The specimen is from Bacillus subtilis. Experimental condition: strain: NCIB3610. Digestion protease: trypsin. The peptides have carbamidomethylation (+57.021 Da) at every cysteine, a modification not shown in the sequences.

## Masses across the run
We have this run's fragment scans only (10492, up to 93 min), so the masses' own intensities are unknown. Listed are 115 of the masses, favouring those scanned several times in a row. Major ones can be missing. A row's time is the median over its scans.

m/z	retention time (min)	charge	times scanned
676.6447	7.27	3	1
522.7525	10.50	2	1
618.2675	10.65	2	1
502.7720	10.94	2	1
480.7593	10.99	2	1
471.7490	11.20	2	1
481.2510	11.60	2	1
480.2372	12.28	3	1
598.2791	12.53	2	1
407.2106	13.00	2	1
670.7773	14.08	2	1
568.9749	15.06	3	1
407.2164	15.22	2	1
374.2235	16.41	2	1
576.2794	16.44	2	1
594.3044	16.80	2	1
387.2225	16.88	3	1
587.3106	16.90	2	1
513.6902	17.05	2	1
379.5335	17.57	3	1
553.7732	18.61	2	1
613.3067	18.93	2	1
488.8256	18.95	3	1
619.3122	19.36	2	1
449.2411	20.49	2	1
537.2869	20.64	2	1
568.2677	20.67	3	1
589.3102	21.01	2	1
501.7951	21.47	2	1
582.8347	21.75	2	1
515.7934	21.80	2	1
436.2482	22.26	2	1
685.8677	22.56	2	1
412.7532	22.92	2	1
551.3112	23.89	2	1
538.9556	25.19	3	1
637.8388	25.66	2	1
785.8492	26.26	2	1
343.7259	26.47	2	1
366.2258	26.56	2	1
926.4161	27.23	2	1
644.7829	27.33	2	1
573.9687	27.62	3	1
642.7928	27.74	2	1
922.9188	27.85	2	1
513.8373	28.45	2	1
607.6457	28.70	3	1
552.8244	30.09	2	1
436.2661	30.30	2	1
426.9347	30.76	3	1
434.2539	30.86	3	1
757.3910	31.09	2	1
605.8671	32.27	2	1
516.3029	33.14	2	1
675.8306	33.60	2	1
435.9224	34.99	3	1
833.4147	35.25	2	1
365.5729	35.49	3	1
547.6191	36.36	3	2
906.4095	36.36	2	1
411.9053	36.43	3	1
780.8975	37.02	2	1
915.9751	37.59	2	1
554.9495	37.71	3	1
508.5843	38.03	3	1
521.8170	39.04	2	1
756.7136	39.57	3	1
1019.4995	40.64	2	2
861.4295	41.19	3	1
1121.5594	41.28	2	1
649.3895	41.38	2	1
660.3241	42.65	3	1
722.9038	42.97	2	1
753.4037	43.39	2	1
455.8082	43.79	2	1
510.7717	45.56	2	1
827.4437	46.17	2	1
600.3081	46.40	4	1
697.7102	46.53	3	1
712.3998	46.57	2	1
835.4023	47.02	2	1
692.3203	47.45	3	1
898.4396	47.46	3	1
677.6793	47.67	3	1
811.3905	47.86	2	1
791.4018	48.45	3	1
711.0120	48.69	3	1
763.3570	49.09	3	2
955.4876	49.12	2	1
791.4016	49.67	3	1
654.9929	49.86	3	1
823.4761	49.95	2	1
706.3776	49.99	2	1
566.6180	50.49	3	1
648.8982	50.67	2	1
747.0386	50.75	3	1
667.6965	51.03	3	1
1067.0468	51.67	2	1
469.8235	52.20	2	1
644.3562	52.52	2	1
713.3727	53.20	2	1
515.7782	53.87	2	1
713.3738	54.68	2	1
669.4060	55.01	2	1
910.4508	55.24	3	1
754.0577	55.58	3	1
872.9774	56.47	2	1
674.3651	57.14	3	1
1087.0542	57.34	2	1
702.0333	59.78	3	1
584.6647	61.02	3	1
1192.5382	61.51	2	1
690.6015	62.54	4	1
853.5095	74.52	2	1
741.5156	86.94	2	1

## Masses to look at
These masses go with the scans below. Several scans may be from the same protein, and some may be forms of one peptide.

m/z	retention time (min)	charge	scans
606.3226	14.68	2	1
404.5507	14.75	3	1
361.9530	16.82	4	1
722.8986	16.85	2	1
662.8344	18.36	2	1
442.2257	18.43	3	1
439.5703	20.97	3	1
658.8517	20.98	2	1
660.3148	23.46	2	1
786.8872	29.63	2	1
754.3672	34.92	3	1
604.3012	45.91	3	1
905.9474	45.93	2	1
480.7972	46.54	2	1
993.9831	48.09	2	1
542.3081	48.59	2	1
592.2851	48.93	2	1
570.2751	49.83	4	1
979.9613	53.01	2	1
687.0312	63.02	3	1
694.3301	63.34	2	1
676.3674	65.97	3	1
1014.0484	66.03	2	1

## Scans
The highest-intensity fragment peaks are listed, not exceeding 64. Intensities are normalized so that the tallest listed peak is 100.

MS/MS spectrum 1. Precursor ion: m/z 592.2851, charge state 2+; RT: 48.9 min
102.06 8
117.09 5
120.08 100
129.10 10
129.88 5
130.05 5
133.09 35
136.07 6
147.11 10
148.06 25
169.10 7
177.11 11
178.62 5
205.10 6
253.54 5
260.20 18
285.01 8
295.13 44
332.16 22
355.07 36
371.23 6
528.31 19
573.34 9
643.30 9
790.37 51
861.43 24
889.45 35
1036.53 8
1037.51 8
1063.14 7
Call: ERDELFVFE - 95%
Ion assignments: 102.06 [a1] | 120.08 [immonium F] | 130.05 [y1-H2O] | 148.06 [y1] | 295.13 [y2] | 643.30 [b5] | 790.37 [b6] | 889.45 [b7] | 1036.53 [b8] | 1037.51 [y8-NH3]

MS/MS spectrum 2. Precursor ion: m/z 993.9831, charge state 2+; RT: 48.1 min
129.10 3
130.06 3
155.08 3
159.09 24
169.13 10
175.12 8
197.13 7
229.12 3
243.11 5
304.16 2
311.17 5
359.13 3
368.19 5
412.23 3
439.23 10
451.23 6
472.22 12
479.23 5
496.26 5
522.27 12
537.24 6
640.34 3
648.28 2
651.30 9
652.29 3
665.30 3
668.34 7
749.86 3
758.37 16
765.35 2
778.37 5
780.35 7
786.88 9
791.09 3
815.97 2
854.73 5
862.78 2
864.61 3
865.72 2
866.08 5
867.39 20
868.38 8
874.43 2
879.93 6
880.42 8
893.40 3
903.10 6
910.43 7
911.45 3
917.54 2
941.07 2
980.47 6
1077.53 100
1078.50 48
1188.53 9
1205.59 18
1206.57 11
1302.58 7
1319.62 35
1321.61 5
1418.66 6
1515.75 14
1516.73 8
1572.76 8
Call: IDWGPVNQPISEEAFER - 99%
Ion assignments: 155.08 [int GP] | 159.09 [immonium W] | 169.13 [int PV-CO] | 175.12 [y1] | 197.13 [int PV] | 229.12 [b2] | 243.11 [int NQ] | 304.16 [y2] | 311.17 [int PVN] | 359.13 [int DWG] | 368.19 [int GPVN] | 439.23 [int PVNQ] | 451.23 [y3] | 472.22 [b4] | 522.27 [y4] | 651.30 [y5] | 668.34 [b6] | 749.86 [y13-NH3^2] | 758.37 [y13^2] | 765.35 [b7-NH3] | 778.37 [y14-NH3^2] | 780.35 [y6] | 786.88 [y14^2] | 867.39 [y7] | 879.93 [y15^2] | 880.42 [y15^2 M+1] | 893.40 [b8-NH3] | 910.43 [b8] | 980.47 [y8] | 1077.53 [y9] | 1205.59 [y10] | 1302.58 [y11-NH3] | 1319.62 [y11] | 1515.75 [y13] | 1572.76 [y14]

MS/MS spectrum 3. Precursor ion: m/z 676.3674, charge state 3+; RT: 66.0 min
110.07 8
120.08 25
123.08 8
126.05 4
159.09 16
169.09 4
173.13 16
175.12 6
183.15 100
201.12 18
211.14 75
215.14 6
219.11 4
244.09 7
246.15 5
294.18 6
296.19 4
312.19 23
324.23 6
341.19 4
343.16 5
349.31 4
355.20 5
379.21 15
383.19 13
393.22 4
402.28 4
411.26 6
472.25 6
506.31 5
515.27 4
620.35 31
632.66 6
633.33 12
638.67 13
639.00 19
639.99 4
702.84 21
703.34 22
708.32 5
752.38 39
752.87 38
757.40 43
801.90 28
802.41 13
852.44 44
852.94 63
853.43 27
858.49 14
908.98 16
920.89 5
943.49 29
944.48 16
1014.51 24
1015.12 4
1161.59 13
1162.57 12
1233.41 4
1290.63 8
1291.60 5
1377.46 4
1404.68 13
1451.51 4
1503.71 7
Call: LPITVVNEFAWHNLFAR - 99%
Ion assignments: 110.07 [immonium H] | 120.08 [immonium F] | 159.09 [immonium W] | 173.13 [int TV-CO] | 175.12 [y1] | 183.15 [a2] | 201.12 [int TV] | 211.14 [b2] | 215.14 [int IT] | 219.11 [int FA] | 244.09 [int NE] | 246.15 [y2] | 294.18 [int PIT-H2O] | 312.19 [int PIT] | 324.23 [b3] | 379.21 [y6^2] | 393.22 [y3] | 411.26 [int PITV] | 472.25 [y7^2] | 506.31 [y4] | 620.35 [y5] | 638.67 [y16^3] | 639.00 [y16^3 M+1] | 702.84 [y11^2] | 703.34 [y11^2 M+1] | 752.38 [y12^2] | 752.87 [b13-NH3^2] | 757.40 [y6] | 801.90 [y13^2] | 852.44 [y14^2] | 852.94 [y14^2 M+1] | 908.98 [y15^2] | 943.49 [y7] | 1014.51 [y8] | 1161.59 [y9] | 1290.63 [y10] | 1404.68 [y11]

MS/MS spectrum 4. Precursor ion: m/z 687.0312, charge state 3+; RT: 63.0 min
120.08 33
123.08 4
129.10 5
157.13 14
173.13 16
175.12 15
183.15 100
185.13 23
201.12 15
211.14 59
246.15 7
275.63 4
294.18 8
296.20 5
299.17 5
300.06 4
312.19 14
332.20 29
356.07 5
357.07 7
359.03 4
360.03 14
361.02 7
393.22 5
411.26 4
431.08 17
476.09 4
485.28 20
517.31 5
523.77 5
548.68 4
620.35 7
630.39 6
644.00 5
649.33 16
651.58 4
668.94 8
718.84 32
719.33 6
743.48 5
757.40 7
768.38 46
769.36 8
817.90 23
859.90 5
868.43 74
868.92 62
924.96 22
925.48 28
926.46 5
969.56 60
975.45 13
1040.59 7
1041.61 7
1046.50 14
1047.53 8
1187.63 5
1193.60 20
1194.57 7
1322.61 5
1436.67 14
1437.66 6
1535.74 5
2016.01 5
Compared with scan 3, this peptide measures about 31.99 Da heavier. Shared peaks include scan 3's b2, y1, y2, y3, y5 and y6. Shifted by that mass, divided by the ion's charge: that scan's y8 to 1046.50, y9 to 1193.60, y10 to 1322.61, y11 to 1436.67, y11^2 to 718.84.
Call: LPITVVNEFAW(+31.99)HNLFAR - 70%
Ion assignments: 120.08 [immonium F] | 173.13 [int TV-CO] | 175.12 [y1] | 183.15 [a2] | 201.12 [int TV] | 211.14 [b2] | 246.15 [y2] | 294.18 [int PIT-H2O] | 312.19 [int PIT] | 332.20 [int LFA] | 393.22 [y3] | 411.26 [int PITV] | 523.77 [y8^2] | 620.35 [y5] | 649.33 [y16^3] | 718.84 [y11^2] | 757.40 [y6] | 768.38 [y12^2] | 817.90 [y13^2] | 868.43 [y14^2] | 924.96 [y15^2] | 1046.50 [y8] | 1193.60 [y9] | 1322.61 [y10] | 1436.67 [y11] | 1535.74 [y12]

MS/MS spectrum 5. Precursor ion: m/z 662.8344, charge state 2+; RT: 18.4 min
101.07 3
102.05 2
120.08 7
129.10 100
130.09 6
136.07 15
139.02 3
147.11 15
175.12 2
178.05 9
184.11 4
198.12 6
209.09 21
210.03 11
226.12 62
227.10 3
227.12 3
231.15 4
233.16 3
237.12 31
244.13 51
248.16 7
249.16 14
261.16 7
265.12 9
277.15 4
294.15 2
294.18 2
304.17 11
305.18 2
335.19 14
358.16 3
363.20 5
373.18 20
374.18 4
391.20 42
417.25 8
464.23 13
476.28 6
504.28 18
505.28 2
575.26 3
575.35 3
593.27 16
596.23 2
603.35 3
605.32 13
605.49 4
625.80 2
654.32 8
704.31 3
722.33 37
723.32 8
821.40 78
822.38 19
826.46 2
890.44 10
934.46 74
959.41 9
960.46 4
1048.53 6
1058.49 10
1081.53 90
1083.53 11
Call: DKFIVEEESTK - 99%
Ion assignments: 102.05 [immonium E] | 120.08 [immonium F] | 129.10 [y1-H2O] | 130.09 [y1-NH3] | 147.11 [y1] | 226.12 [b2-H2O] | 227.10 [b2-NH3] | 233.16 [int FI-CO] | 244.13 [b2] | 248.16 [y2] | 261.16 [int FI] | 335.19 [y3] | 363.20 [a3] | 373.18 [b3-H2O] | 374.18 [b3-NH3] | 391.20 [b3] | 464.23 [y4] | 476.28 [a4] | 504.28 [b4] | 575.26 [y5-H2O] | 593.27 [y5] | 603.35 [b5] | 605.32 [y10^2] | 654.32 [prec-NH3^2] | 704.31 [y6-H2O] | 722.33 [y6] | 821.40 [y7] | 934.46 [y8] | 1081.53 [y9]

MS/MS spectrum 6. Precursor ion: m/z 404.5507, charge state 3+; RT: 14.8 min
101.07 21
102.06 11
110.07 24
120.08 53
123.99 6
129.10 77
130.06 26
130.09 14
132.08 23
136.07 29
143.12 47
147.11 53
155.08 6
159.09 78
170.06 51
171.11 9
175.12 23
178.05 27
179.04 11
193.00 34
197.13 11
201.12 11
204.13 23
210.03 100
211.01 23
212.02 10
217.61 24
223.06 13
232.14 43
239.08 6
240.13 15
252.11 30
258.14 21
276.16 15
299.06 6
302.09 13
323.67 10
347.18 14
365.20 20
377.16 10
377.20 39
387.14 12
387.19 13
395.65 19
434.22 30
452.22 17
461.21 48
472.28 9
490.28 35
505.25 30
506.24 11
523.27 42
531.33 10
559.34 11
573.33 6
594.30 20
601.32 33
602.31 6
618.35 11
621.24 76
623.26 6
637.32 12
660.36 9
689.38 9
Call: HNLSAAQLTEK - 99%
Ion assignments: 101.07 [immonium Q] | 102.06 [immonium E] | 110.07 [immonium H] | 129.10 [y1-H2O] | 130.09 [y1-NH3] | 147.11 [y1] | 217.61 [b4-H2O^2] | 252.11 [b2] | 258.14 [y2-H2O] | 276.16 [y2] | 347.18 [b3-H2O] | 365.20 [b3] | 377.20 [y3] | 434.22 [b4-H2O] | 452.22 [b4] | 472.28 [y4-H2O] | 490.28 [y4] | 505.25 [b5-H2O] | 506.24 [b5-NH3] | 523.27 [b5] | 594.30 [b6] | 601.32 [y5-NH3] | 618.35 [y5] | 689.38 [y6]

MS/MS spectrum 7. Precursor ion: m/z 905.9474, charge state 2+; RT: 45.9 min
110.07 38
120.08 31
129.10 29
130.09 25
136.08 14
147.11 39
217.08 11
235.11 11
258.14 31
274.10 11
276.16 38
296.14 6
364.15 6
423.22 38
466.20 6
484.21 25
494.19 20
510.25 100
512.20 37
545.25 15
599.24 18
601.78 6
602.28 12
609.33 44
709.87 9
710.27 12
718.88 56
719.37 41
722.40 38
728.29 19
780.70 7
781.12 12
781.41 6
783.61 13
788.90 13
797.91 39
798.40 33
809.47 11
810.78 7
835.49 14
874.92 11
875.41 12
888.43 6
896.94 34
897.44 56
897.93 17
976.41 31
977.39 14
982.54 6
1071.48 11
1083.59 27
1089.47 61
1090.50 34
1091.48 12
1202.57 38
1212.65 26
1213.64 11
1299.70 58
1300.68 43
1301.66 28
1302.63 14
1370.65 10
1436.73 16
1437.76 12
Call: TDGTHSETFIIVSFEK - 99%
Ion assignments: 110.07 [immonium H] | 120.08 [immonium F] | 129.10 [y1-H2O] | 130.09 [y1-NH3] | 147.11 [y1] | 217.08 [b2] | 235.11 [int SF] | 258.14 [y2-H2O] | 274.10 [b3] | 276.16 [y2] | 296.14 [int GTH] | 364.15 [int SFE] | 423.22 [y3] | 494.19 [b5-H2O] | 510.25 [y4] | 545.25 [b10^2] | 599.24 [b6] | 601.78 [b11^2] | 609.33 [y5] | 709.87 [y12-H2O^2] | 710.27 [b7-H2O] | 718.88 [y12^2] | 722.40 [y6] | 728.29 [b7] | 788.90 [y14-H2O^2] | 797.91 [y14^2] | 835.49 [y7] | 896.94 [prec-H2O^2] | 897.44 [prec-NH3^2] | 976.41 [b9] | 982.54 [y8] | 1071.48 [b10-H2O] | 1083.59 [y9] | 1089.47 [b10] | 1202.57 [b11] | 1212.65 [y10] | 1299.70 [y11] | 1370.65 [b13-H2O] | 1436.73 [y12]

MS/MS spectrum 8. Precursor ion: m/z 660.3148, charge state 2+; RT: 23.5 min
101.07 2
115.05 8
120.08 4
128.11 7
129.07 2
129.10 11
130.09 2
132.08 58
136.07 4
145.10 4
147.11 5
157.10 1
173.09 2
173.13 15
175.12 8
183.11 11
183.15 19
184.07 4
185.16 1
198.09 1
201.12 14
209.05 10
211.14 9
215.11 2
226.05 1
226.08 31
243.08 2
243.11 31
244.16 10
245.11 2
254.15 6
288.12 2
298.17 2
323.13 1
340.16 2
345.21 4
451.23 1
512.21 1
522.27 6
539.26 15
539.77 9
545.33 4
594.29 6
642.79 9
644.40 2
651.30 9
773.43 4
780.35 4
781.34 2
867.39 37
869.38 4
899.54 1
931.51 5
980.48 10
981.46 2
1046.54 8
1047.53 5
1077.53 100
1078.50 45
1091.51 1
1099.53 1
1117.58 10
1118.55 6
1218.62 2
Compared with scan 2, the neutral mass is about 667.34 Da lighter. Shared peaks include that scan's y1, y3, y4, y5, y6, y7, y8 and y9.
Call: NQPISEEAFER - 99%
Ion assignments: 101.07 [immonium Q] | 120.08 [immonium F] | 173.13 [int IS-CO] | 175.12 [y1] | 183.11 [int IS-H2O] | 201.12 [int IS] | 215.11 [a2] | 226.08 [b2-NH3] | 243.11 [b2] | 323.13 [b3-NH3] | 340.16 [b3] | 451.23 [y3] | 522.27 [y4] | 539.26 [y9^2] | 594.29 [y10-H2O^2] | 651.30 [y5] | 780.35 [y6] | 781.34 [b7-NH3] | 867.39 [y7] | 980.48 [y8] | 1077.53 [y9]

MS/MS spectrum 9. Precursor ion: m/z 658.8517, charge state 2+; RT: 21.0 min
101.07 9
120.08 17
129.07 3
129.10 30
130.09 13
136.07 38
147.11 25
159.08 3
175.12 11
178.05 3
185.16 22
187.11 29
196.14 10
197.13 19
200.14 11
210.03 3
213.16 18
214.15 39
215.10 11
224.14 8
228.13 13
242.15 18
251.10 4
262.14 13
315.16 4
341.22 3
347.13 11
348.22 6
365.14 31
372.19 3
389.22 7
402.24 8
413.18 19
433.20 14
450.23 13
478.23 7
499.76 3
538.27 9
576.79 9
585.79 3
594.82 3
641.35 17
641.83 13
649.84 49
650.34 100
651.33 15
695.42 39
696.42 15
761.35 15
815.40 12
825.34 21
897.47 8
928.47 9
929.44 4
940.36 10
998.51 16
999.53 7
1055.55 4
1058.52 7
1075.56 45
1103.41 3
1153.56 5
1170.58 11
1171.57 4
Call: QLFIRPEGNDK - 99%
Ion assignments: 101.07 [a1] | 120.08 [immonium F] | 129.10 [y1-H2O] | 130.09 [y1-NH3] | 147.11 [y1] | 214.15 [a2] | 224.14 [b2-H2O] | 242.15 [b2] | 262.14 [y2] | 372.19 [b3-NH3] | 389.22 [b3] | 433.20 [y4] | 538.27 [y9^2] | 576.79 [b10-H2O^2] | 585.79 [b10^2] | 594.82 [y10^2] | 649.84 [prec-H2O^2] | 650.34 [prec-NH3^2] | 815.40 [y7] | 928.47 [y8] | 1055.55 [b9] | 1058.52 [y9-NH3] | 1075.56 [y9] | 1153.56 [b10-NH3] | 1170.58 [b10]

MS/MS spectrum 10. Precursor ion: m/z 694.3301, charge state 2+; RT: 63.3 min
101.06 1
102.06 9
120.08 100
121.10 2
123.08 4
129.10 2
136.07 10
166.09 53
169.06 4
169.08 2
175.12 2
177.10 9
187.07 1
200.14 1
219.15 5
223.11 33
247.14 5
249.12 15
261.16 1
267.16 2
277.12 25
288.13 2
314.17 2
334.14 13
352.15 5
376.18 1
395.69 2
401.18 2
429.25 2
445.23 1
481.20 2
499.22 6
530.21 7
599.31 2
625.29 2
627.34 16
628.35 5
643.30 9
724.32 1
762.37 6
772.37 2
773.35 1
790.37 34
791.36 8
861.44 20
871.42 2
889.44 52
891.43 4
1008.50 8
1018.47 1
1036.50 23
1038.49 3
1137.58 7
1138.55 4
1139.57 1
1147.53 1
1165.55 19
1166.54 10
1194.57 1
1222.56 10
Against scan 1, this peptide measures about 204.09 Da heavier. The peaks in common include scan 1's b5, b6, b7 and b8. Moved by the same mass: that scan's y1 to 352.15 (y3 here), y2 to 499.22 (y4 here).
Call: ERDELFVFEGF - 99%
Ion assignments: 102.06 [a1] | 120.08 [immonium F] | 166.09 [y1] | 169.06 [int EG-H2O] | 187.07 [int EG] | 219.15 [int FV-CO] | 223.11 [y2] | 247.14 [int FV] | 249.12 [int FE-CO] | 261.16 [int LF] | 277.12 [int FE] | 334.14 [y3-H2O] | 352.15 [y3] | 395.69 [b6^2] | 401.18 [b3] | 445.23 [b7^2] | 481.20 [y4-H2O] | 499.22 [y4] | 530.21 [b4] | 625.29 [b5-H2O] | 643.30 [b5] | 772.37 [b6-H2O] | 773.35 [b6-NH3] | 790.37 [b6] | 871.42 [b7-H2O] | 889.44 [b7] | 1036.50 [b8] | 1147.53 [b9-H2O] | 1165.55 [b9] | 1194.57 [a10] | 1222.56 [b10]

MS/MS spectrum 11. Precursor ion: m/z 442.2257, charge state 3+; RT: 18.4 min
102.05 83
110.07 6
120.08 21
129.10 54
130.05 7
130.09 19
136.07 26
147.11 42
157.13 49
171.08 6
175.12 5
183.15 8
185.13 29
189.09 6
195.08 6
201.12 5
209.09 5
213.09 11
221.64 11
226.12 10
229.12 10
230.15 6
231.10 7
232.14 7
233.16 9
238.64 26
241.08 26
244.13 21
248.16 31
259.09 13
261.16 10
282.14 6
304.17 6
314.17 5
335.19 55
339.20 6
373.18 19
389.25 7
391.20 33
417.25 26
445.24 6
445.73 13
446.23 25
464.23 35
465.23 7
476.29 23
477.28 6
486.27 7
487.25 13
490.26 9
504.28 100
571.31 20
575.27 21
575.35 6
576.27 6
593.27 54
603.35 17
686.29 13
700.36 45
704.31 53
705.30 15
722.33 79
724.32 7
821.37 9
The same neutral mass as scan 5, at another charge and at about the same time. Shared peaks include that scan's b4, b5, y1, y2, y3, y4, y5 and y6.
Call: DKFIVEEESTK - 99%
Ion assignments: 102.05 [immonium E] | 120.08 [immonium F] | 129.10 [y1-H2O] | 130.09 [y1-NH3] | 147.11 [y1] | 171.08 [int ST-H2O] | 189.09 [int ST] | 201.12 [int VE-CO] | 226.12 [b2-H2O] | 229.12 [int VE] | 230.15 [y2-H2O] | 231.10 [int EE-CO] | 233.16 [int FI-CO] | 244.13 [b2] | 248.16 [y2] | 259.09 [int EE] | 261.16 [int FI] | 335.19 [y3] | 373.18 [b3-H2O] | 389.25 [int KFI] | 391.20 [b3] | 446.23 [y4-H2O] | 464.23 [y4] | 476.29 [a4] | 486.27 [b4-H2O] | 487.25 [b4-NH3] | 504.28 [b4] | 575.27 [y5-H2O] | 593.27 [y5] | 603.35 [b5] | 704.31 [y6-H2O] | 705.30 [y6-NH3] | 722.33 [y6]

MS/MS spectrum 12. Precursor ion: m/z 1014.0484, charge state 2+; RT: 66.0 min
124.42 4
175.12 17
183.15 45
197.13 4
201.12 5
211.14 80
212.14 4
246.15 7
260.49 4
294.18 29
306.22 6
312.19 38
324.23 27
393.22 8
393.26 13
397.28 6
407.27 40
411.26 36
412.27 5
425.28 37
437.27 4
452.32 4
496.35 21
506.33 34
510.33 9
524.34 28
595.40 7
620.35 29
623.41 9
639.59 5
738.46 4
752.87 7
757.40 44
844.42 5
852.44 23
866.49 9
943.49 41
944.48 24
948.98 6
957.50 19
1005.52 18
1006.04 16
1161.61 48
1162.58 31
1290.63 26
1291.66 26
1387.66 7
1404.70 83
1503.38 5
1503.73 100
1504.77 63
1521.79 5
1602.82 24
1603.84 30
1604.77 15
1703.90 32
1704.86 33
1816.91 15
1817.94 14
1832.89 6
The same neutral mass as scan 3, in a different charge state and at about the same time. Recurring here: that scan's y3, y5, y6, y7, y9, y10, y11 and y14^2.
Call: LPITVVNEFAWHNLFAR - 99%
Ion assignments: 175.12 [y1] | 183.15 [a2] | 201.12 [int TV] | 211.14 [b2] | 246.15 [y2] | 294.18 [int PIT-H2O] | 306.22 [b3-H2O] | 312.19 [int PIT] | 324.23 [b3] | 393.22 [y3] | 397.28 [a4] | 407.27 [b4-H2O] | 411.26 [int PITV] | 425.28 [b4] | 496.35 [a5] | 506.33 [b5-H2O] | 510.33 [int PITVV] | 524.34 [b5] | 620.35 [y5] | 623.41 [b6] | 752.87 [b13-NH3^2] | 757.40 [y6] | 852.44 [y14^2] | 866.49 [b8] | 943.49 [y7] | 948.98 [y16-NH3^2] | 957.50 [y16^2] | 1005.52 [prec-NH3^2] | 1161.61 [y9] | 1290.63 [y10] | 1387.66 [y11-NH3] | 1404.70 [y11] | 1503.73 [y12] | 1504.77 [b13-NH3] | 1521.79 [b13] | 1602.82 [y13] | 1816.91 [y15]

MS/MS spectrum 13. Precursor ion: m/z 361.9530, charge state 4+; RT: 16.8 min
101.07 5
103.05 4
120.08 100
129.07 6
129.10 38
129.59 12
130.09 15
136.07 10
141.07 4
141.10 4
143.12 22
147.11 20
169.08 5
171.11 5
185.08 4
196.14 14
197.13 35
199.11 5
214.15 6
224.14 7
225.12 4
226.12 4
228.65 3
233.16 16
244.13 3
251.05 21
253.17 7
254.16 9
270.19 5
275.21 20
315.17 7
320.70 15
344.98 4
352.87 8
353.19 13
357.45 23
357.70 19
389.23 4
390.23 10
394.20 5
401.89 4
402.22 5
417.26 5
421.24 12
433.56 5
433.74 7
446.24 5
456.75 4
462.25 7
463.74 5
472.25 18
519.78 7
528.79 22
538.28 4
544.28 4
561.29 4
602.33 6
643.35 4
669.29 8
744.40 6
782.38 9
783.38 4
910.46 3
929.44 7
Against scan 9, this peptide measures about 128.09 Da heavier. Shared peaks include that scan's y1. Moved by the same mass, divided by the ion's charge: that scan's y2 to 390.23 (y3 here), y4 to 561.29 (y5 here), y9^2 to 602.33 (y10^2 here).
Call: QLFIRPEGNDKK - 99%
Ion assignments: 101.07 [a1] | 120.08 [immonium F] | 129.10 [y1-H2O] | 129.59 [y2-NH3^2] | 130.09 [y1-NH3] | 147.11 [y1] | 214.15 [a2] | 224.14 [b2-H2O] | 225.12 [b2-NH3] | 244.13 [y4-NH3^2] | 254.16 [int RP] | 270.19 [int IR] | 275.21 [y2] | 315.17 [y8^3] | 320.70 [b5-H2O^2] | 352.87 [y9^3] | 357.45 [prec-H2O^4] | 357.70 [prec-NH3^4] | 390.23 [y3] | 394.20 [y7^2] | 401.89 [y10^3] | 402.22 [y10^3 M+1] | 417.26 [int FIR] | 433.56 [b11^3] | 433.74 [b7-H2O^2] | 462.25 [b8-H2O^2] | 463.74 [y8-NH3^2] | 472.25 [y8^2] | 519.78 [y9-H2O^2] | 528.79 [y9^2] | 544.28 [y5-NH3] | 561.29 [y5] | 602.33 [y10^2]

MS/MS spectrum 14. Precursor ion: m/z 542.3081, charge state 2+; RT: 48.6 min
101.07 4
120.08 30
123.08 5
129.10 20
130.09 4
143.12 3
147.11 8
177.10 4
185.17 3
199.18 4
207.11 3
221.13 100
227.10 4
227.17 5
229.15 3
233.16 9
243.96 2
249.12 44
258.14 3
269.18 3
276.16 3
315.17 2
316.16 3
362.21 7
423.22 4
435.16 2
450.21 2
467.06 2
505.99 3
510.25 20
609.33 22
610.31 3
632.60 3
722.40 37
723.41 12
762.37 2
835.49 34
Compared with scan 7, this peptide measures about 727.28 Da lighter. Shared peaks include scan 7's y1, y2, y3, y4, y5, y6 and y7. Shifted by that mass: scan 7's b9 to 249.12 (b2 here).
Call: TFIIVSFEK - 99%
Ion assignments: 120.08 [immonium F] | 129.10 [y1-H2O] | 130.09 [y1-NH3] | 147.11 [y1] | 199.18 [int II-CO] | 221.13 [a2] | 227.17 [int II] | 249.12 [b2] | 258.14 [y2-H2O] | 276.16 [y2] | 362.21 [b3] | 423.22 [y3] | 510.25 [y4] | 609.33 [y5] | 722.40 [y6] | 835.49 [y7]

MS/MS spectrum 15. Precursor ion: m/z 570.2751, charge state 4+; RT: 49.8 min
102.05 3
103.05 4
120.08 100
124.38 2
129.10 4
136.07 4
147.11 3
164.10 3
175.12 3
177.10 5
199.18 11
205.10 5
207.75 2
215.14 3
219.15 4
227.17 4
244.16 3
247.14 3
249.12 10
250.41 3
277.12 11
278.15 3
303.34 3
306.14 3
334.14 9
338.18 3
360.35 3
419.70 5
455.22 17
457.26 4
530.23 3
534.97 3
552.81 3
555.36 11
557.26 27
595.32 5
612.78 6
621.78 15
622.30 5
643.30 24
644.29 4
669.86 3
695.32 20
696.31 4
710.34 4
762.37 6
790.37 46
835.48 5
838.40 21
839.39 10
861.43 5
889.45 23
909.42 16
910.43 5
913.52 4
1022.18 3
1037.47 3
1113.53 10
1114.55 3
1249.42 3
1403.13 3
Compared with scan 10, this peptide measures about 890.43 Da heavier. Shared peaks include that scan's b4, b5, b6 and b7. Moved by the same mass: scan 10's y2 to 1113.53 (y10 here).
Call: ERDELFVFEGFAGADEKYR - 99%
Ion assignments: 102.05 [a1] | 120.08 [immonium F] | 136.07 [immonium Y] | 175.12 [y1] | 177.10 [int GF-CO] | 205.10 [int GF] | 219.15 [int FV-CO] | 247.14 [int FV] | 249.12 [int FE-CO] | 277.12 [int FE] | 334.14 [int FEG] | 338.18 [y2] | 419.70 [y7^2] | 455.22 [y8^2] | 530.23 [b4] | 557.26 [y10^2] | 595.32 [y4] | 612.78 [y11-H2O^2] | 621.78 [y11^2] | 643.30 [b5] | 695.32 [y12^2] | 710.34 [y5] | 790.37 [b6] | 838.40 [y7] | 889.45 [b7] | 1113.53 [y10]

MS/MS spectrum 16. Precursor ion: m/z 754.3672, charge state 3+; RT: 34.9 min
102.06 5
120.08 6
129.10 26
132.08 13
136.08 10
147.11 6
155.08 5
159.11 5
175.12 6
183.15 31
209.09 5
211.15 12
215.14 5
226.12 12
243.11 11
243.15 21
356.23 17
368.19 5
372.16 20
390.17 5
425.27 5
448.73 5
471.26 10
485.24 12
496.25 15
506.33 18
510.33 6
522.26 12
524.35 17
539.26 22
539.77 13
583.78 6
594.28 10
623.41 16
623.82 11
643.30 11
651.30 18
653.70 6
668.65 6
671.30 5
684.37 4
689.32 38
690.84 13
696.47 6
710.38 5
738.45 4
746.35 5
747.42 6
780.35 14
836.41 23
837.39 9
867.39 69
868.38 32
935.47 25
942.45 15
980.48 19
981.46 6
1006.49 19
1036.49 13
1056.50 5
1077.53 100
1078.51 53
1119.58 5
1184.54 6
Compared with scan 2, the neutral mass is about 274.13 Da heavier. Shared peaks include scan 2's y1, y4, y5, y6, y7, y8 and y9. Moved by the same mass: that scan's b4 to 746.35 (b6 here).
Call: NKIDW(+31.99)GPVNQPISEEAFER - 90%
Ion assignments: 102.06 [immonium E] | 120.08 [immonium F] | 155.08 [int GP] | 175.12 [y1] | 183.15 [int PI-CO] | 211.15 [int PI] | 226.12 [y3^2] | 243.11 [int NQ] | 243.15 [b2] | 356.23 [b3] | 368.19 [int GPVN] | 471.26 [b4] | 522.26 [y4] | 539.26 [y9^2] | 583.78 [b10-H2O^2] | 651.30 [y5] | 689.32 [b5] | 746.35 [b6] | 780.35 [y6] | 867.39 [y7] | 980.48 [y8] | 1056.50 [b9] | 1077.53 [y9]

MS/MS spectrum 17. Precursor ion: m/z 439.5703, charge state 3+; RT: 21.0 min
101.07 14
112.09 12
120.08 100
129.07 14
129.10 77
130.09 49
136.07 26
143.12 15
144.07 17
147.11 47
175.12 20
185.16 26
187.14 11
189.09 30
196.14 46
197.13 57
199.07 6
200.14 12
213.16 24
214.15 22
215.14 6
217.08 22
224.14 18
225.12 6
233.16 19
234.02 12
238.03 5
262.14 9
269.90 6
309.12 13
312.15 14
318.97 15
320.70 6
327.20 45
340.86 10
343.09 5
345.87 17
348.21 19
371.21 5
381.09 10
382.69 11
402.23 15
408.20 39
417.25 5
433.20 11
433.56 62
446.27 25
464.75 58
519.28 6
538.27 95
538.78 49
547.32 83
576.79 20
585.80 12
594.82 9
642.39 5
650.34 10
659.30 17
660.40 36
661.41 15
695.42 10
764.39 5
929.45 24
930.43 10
Same neutral mass as scan 9, in a different charge state and at about the same time. Recurring here: scan 9's b10^2, y1, y2, y4, y9^2 and y10^2.
Call: QLFIRPEGNDK - 99%
Ion assignments: 101.07 [a1] | 112.09 [immonium R-NH3] | 120.08 [immonium F] | 129.10 [y1-H2O] | 130.09 [y1-NH3] | 147.11 [y1] | 214.15 [a2] | 224.14 [b2-H2O] | 225.12 [b2-NH3] | 262.14 [y2] | 320.70 [b5-H2O^2] | 371.21 [b3-H2O] | 408.20 [y7^2] | 433.20 [y4] | 433.56 [prec-H2O^3] | 464.75 [y8^2] | 519.28 [b9-H2O^2] | 538.27 [y9^2] | 576.79 [b10-H2O^2] | 585.80 [b10^2] | 594.82 [y10^2] | 659.30 [y6]

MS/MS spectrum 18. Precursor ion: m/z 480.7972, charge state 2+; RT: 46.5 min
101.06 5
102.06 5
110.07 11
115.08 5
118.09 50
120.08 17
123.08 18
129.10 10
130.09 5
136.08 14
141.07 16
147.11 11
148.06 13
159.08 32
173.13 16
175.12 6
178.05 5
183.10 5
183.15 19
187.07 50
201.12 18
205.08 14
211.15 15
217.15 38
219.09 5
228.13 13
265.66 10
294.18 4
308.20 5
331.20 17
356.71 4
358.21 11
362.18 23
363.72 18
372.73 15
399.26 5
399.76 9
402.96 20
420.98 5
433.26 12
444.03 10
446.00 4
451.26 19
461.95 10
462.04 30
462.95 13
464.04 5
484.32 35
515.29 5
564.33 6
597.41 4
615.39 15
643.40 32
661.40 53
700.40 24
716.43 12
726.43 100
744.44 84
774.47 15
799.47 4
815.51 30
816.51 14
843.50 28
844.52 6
Call: YRLPITVV - 98%
Ion assignments: 118.09 [y1] | 136.08 [immonium Y] | 217.15 [y2] | 265.66 [b4^2] | 363.72 [b6-H2O^2] | 372.73 [b6^2] | 433.26 [b3] | 643.40 [b5] | 726.43 [b6-H2O] | 744.44 [b6]

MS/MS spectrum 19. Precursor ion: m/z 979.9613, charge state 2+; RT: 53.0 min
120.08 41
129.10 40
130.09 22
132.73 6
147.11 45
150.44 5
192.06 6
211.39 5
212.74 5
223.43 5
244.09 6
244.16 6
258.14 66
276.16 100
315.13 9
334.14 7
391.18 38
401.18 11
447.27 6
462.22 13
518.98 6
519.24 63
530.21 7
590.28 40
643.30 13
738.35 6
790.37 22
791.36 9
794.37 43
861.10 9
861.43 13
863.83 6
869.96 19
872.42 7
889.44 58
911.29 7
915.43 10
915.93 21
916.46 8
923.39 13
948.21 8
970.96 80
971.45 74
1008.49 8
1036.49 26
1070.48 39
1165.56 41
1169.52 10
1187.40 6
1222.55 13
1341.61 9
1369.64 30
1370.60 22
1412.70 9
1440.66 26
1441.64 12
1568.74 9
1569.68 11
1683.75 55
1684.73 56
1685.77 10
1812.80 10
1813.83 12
Relative to scan 15, the neutral mass is about 319.16 Da lighter. Recurring here: that scan's b4, b5, b6 and b7. Shifted by that mass: that scan's y4 to 276.16 (y2 here), y5 to 391.18 (y3 here), y7 to 519.24 (y5 here), y10 to 794.37 (y8 here).
Call: ERDELFVFEGFAGADEK - 99%
Ion assignments: 120.08 [immonium F] | 129.10 [y1-H2O] | 130.09 [y1-NH3] | 147.11 [y1] | 244.09 [int GAD] | 258.14 [y2-H2O] | 276.16 [y2] | 315.13 [int AGAD] | 391.18 [y3] | 401.18 [b3] | 462.22 [y4] | 519.24 [y5] | 530.21 [b4] | 590.28 [y6] | 643.30 [b5] | 790.37 [b6] | 794.37 [y8] | 872.42 [b7-NH3] | 889.44 [b7] | 915.43 [y16^2] | 915.93 [y16^2 M+1] | 970.96 [prec-H2O^2] | 971.45 [prec-NH3^2] | 1036.49 [b8] | 1070.48 [y10] | 1165.56 [b9] | 1369.64 [b11] | 1412.70 [y13-NH3] | 1440.66 [b12] | 1568.74 [b14] | 1683.75 [b15] | 1812.80 [b16]

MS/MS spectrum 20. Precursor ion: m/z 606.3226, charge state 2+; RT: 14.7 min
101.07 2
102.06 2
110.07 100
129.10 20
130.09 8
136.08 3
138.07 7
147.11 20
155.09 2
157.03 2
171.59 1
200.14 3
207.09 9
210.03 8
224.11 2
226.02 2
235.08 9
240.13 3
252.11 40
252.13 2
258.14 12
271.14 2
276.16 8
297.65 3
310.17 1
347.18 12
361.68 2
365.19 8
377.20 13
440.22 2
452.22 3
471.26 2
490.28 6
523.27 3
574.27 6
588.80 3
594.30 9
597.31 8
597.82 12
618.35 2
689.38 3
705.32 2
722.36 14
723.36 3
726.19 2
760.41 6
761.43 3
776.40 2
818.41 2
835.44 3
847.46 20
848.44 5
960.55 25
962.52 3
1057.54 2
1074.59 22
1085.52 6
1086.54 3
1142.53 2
The same neutral mass as scan 6, in a different charge state and at about the same time. Recurring here: scan 6's b5, b6, y1, y2, y3, y4, y5 and y6.
Call: HNLSAAQLTEK - 99%
Ion assignments: 101.07 [immonium Q] | 102.06 [immonium E] | 110.07 [immonium H] | 129.10 [y1-H2O] | 130.09 [y1-NH3] | 147.11 [y1] | 224.11 [a2] | 235.08 [b2-NH3] | 252.11 [b2] | 258.14 [y2-H2O] | 271.14 [int AAQ] | 276.16 [y2] | 297.65 [b6^2] | 347.18 [b3-H2O] | 361.68 [b7^2] | 365.19 [b3] | 377.20 [y3] | 452.22 [b4] | 490.28 [y4] | 523.27 [b5] | 594.30 [b6] | 597.31 [prec-H2O^2] | 597.82 [prec-NH3^2] | 618.35 [y5] | 689.38 [y6] | 705.32 [b7-NH3] | 722.36 [b7] | 760.41 [y7] | 818.41 [b8-NH3] | 835.44 [b8] | 847.46 [y8] | 960.55 [y9] | 1057.54 [y10-NH3] | 1074.59 [y10]

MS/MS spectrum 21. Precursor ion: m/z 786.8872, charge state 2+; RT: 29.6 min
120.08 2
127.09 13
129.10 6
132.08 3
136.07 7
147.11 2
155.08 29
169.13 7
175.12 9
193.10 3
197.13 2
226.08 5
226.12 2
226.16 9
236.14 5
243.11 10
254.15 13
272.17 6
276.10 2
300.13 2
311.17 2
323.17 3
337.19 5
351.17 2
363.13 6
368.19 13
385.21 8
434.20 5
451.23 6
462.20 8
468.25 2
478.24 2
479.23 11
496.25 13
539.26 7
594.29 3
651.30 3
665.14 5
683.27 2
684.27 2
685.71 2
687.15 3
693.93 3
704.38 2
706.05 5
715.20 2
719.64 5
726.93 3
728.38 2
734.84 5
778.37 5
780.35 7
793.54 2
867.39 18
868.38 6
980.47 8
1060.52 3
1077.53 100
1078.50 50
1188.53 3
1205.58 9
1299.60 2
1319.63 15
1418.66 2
Compared with scan 8, the neutral mass is about 253.14 Da heavier. The peaks in common include scan 8's y1, y3, y5, y6, y7, y8, y9 and y9^2. Shifted by that mass: that scan's b2 to 496.25 (b5 here).
Call: GPVNQPISEEAFER - 99%
Ion assignments: 120.08 [immonium F] | 127.09 [a2] | 155.08 [b2] | 169.13 [int PV-CO] | 175.12 [y1] | 197.13 [int PV] | 226.16 [a3] | 236.14 [b3-H2O] | 243.11 [int NQ] | 254.15 [b3] | 351.17 [b4-NH3] | 368.19 [b4] | 434.20 [y7^2] | 451.23 [y3] | 468.25 [a5] | 478.24 [b5-H2O] | 479.23 [b5-NH3] | 496.25 [b5] | 539.26 [y9^2] | 594.29 [y10-H2O^2] | 651.30 [y5] | 778.37 [prec-NH3^2] | 780.35 [y6] | 867.39 [y7] | 980.47 [y8] | 1060.52 [y9-NH3] | 1077.53 [y9] | 1205.58 [y10] | 1319.63 [y11]

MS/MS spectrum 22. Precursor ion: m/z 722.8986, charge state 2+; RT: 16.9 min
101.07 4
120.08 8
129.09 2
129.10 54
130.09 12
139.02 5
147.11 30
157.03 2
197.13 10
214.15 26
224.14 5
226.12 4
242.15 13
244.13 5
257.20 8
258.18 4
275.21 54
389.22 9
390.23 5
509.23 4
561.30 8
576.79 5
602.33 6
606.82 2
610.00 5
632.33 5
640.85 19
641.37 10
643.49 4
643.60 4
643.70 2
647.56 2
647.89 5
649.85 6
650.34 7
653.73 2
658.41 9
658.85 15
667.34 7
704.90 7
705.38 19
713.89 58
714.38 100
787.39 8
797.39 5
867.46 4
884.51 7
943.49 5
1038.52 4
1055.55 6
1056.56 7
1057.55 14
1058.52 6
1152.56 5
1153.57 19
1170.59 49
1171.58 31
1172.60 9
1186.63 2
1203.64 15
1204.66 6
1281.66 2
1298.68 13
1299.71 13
The same neutral mass as scan 13, at another charge and at about the same time. Shared peaks include scan 13's y1, y2, y3, y5 and y10^2.
Call: QLFIRPEGNDKK - 99%
Ion assignments: 101.07 [a1] | 120.08 [immonium F] | 129.10 [y1-H2O] | 130.09 [y1-NH3] | 147.11 [y1] | 214.15 [a2] | 224.14 [b2-H2O] | 242.15 [b2] | 257.20 [y2-H2O] | 258.18 [y2-NH3] | 275.21 [y2] | 389.22 [b3] | 390.23 [y3] | 561.30 [y5] | 576.79 [b10-H2O^2] | 602.33 [y10^2] | 640.85 [b11-H2O^2] | 641.37 [b5-NH3] | 649.85 [b11^2] | 658.41 [b5] | 713.89 [prec-H2O^2] | 714.38 [prec-NH3^2] | 787.39 [y7] | 867.46 [b7-NH3] | 884.51 [b7] | 943.49 [y8] | 1038.52 [b9-NH3] | 1055.55 [b9] | 1056.56 [y9] | 1152.56 [b10-H2O] | 1153.57 [b10-NH3] | 1170.59 [b10] | 1186.63 [y10-NH3] | 1203.64 [y10] | 1281.66 [b11-NH3] | 1298.68 [b11] | 1299.71 [y11-NH3]

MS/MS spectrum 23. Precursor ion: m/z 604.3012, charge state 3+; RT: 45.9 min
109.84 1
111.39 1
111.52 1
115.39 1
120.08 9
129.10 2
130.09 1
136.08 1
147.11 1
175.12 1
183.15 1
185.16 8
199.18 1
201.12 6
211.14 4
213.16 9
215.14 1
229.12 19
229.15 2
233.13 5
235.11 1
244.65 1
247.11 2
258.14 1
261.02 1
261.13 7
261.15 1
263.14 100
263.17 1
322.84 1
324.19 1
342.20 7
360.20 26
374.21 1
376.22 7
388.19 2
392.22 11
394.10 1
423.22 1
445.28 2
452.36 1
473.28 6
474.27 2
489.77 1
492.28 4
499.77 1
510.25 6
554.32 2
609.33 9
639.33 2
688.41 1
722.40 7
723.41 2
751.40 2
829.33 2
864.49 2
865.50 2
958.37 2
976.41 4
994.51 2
Same neutral mass as scan 7, at another charge and at about the same time. Shared peaks include scan 7's b9, y1, y3, y4, y5 and y6.
Call: TDGTHSETFIIVSFEK - 90%
Ion assignments: 120.08 [immonium F] | 129.10 [y1-H2O] | 130.09 [y1-NH3] | 147.11 [y1] | 258.14 [y2-H2O] | 423.22 [y3] | 510.25 [y4] | 609.33 [y5] | 722.40 [y6] | 829.33 [b8] | 958.37 [b9-H2O] | 976.41 [b9]

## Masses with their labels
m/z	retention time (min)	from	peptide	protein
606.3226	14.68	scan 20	HNLSAAQLTEK	pckA
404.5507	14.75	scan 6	HNLSAAQLTEK	pckA
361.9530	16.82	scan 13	QLFIRPEGNDKK	pckA
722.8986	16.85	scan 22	QLFIRPEGNDKK	pckA
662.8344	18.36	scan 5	DKFIVEEESTK	pckA
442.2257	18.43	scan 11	DKFIVEEESTK	pckA
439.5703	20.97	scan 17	QLFIRPEGNDK	pckA
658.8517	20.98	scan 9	QLFIRPEGNDK	pckA
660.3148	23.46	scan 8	NQPISEEAFER	pckA
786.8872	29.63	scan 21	GPVNQPISEEAFER	pckA
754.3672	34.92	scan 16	NKIDW(+31.99)GPVNQPISEEAFER	pckA
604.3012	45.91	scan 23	TDGTHSETFIIVSFEK	pckA
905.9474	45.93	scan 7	TDGTHSETFIIVSFEK	pckA
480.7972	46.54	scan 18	YRLPITVV	pckA
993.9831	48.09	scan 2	IDWGPVNQPISEEAFER	pckA
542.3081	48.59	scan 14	TFIIVSFEK	pckA
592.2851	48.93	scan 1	ERDELFVFE	pckA
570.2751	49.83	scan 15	ERDELFVFEGFAGADEKYR	pckA
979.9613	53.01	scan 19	ERDELFVFEGFAGADEK	pckA
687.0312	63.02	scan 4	LPITVVNEFAW(+31.99)HNLFAR (uncertain)	pckA, if the peptide is right
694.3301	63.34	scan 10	ERDELFVFEGF	pckA
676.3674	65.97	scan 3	LPITVVNEFAWHNLFAR	pckA
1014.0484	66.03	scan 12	LPITVVNEFAWHNLFAR	pckA

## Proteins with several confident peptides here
- Scans 1, 2, 3, 5, 6, 7, 8, 9, 10, 11, 12, 13, 14, 15, 16, 17, 18, 19, 20, 21, 22 and 23: 16 peptides of Phosphoenolpyruvate carboxykinase (ATP) (pckA, P54418). These scans cover residues 21-31, 60-89, 100-147 and 167-182 of its 527 residues. Scan 4 may belong here too.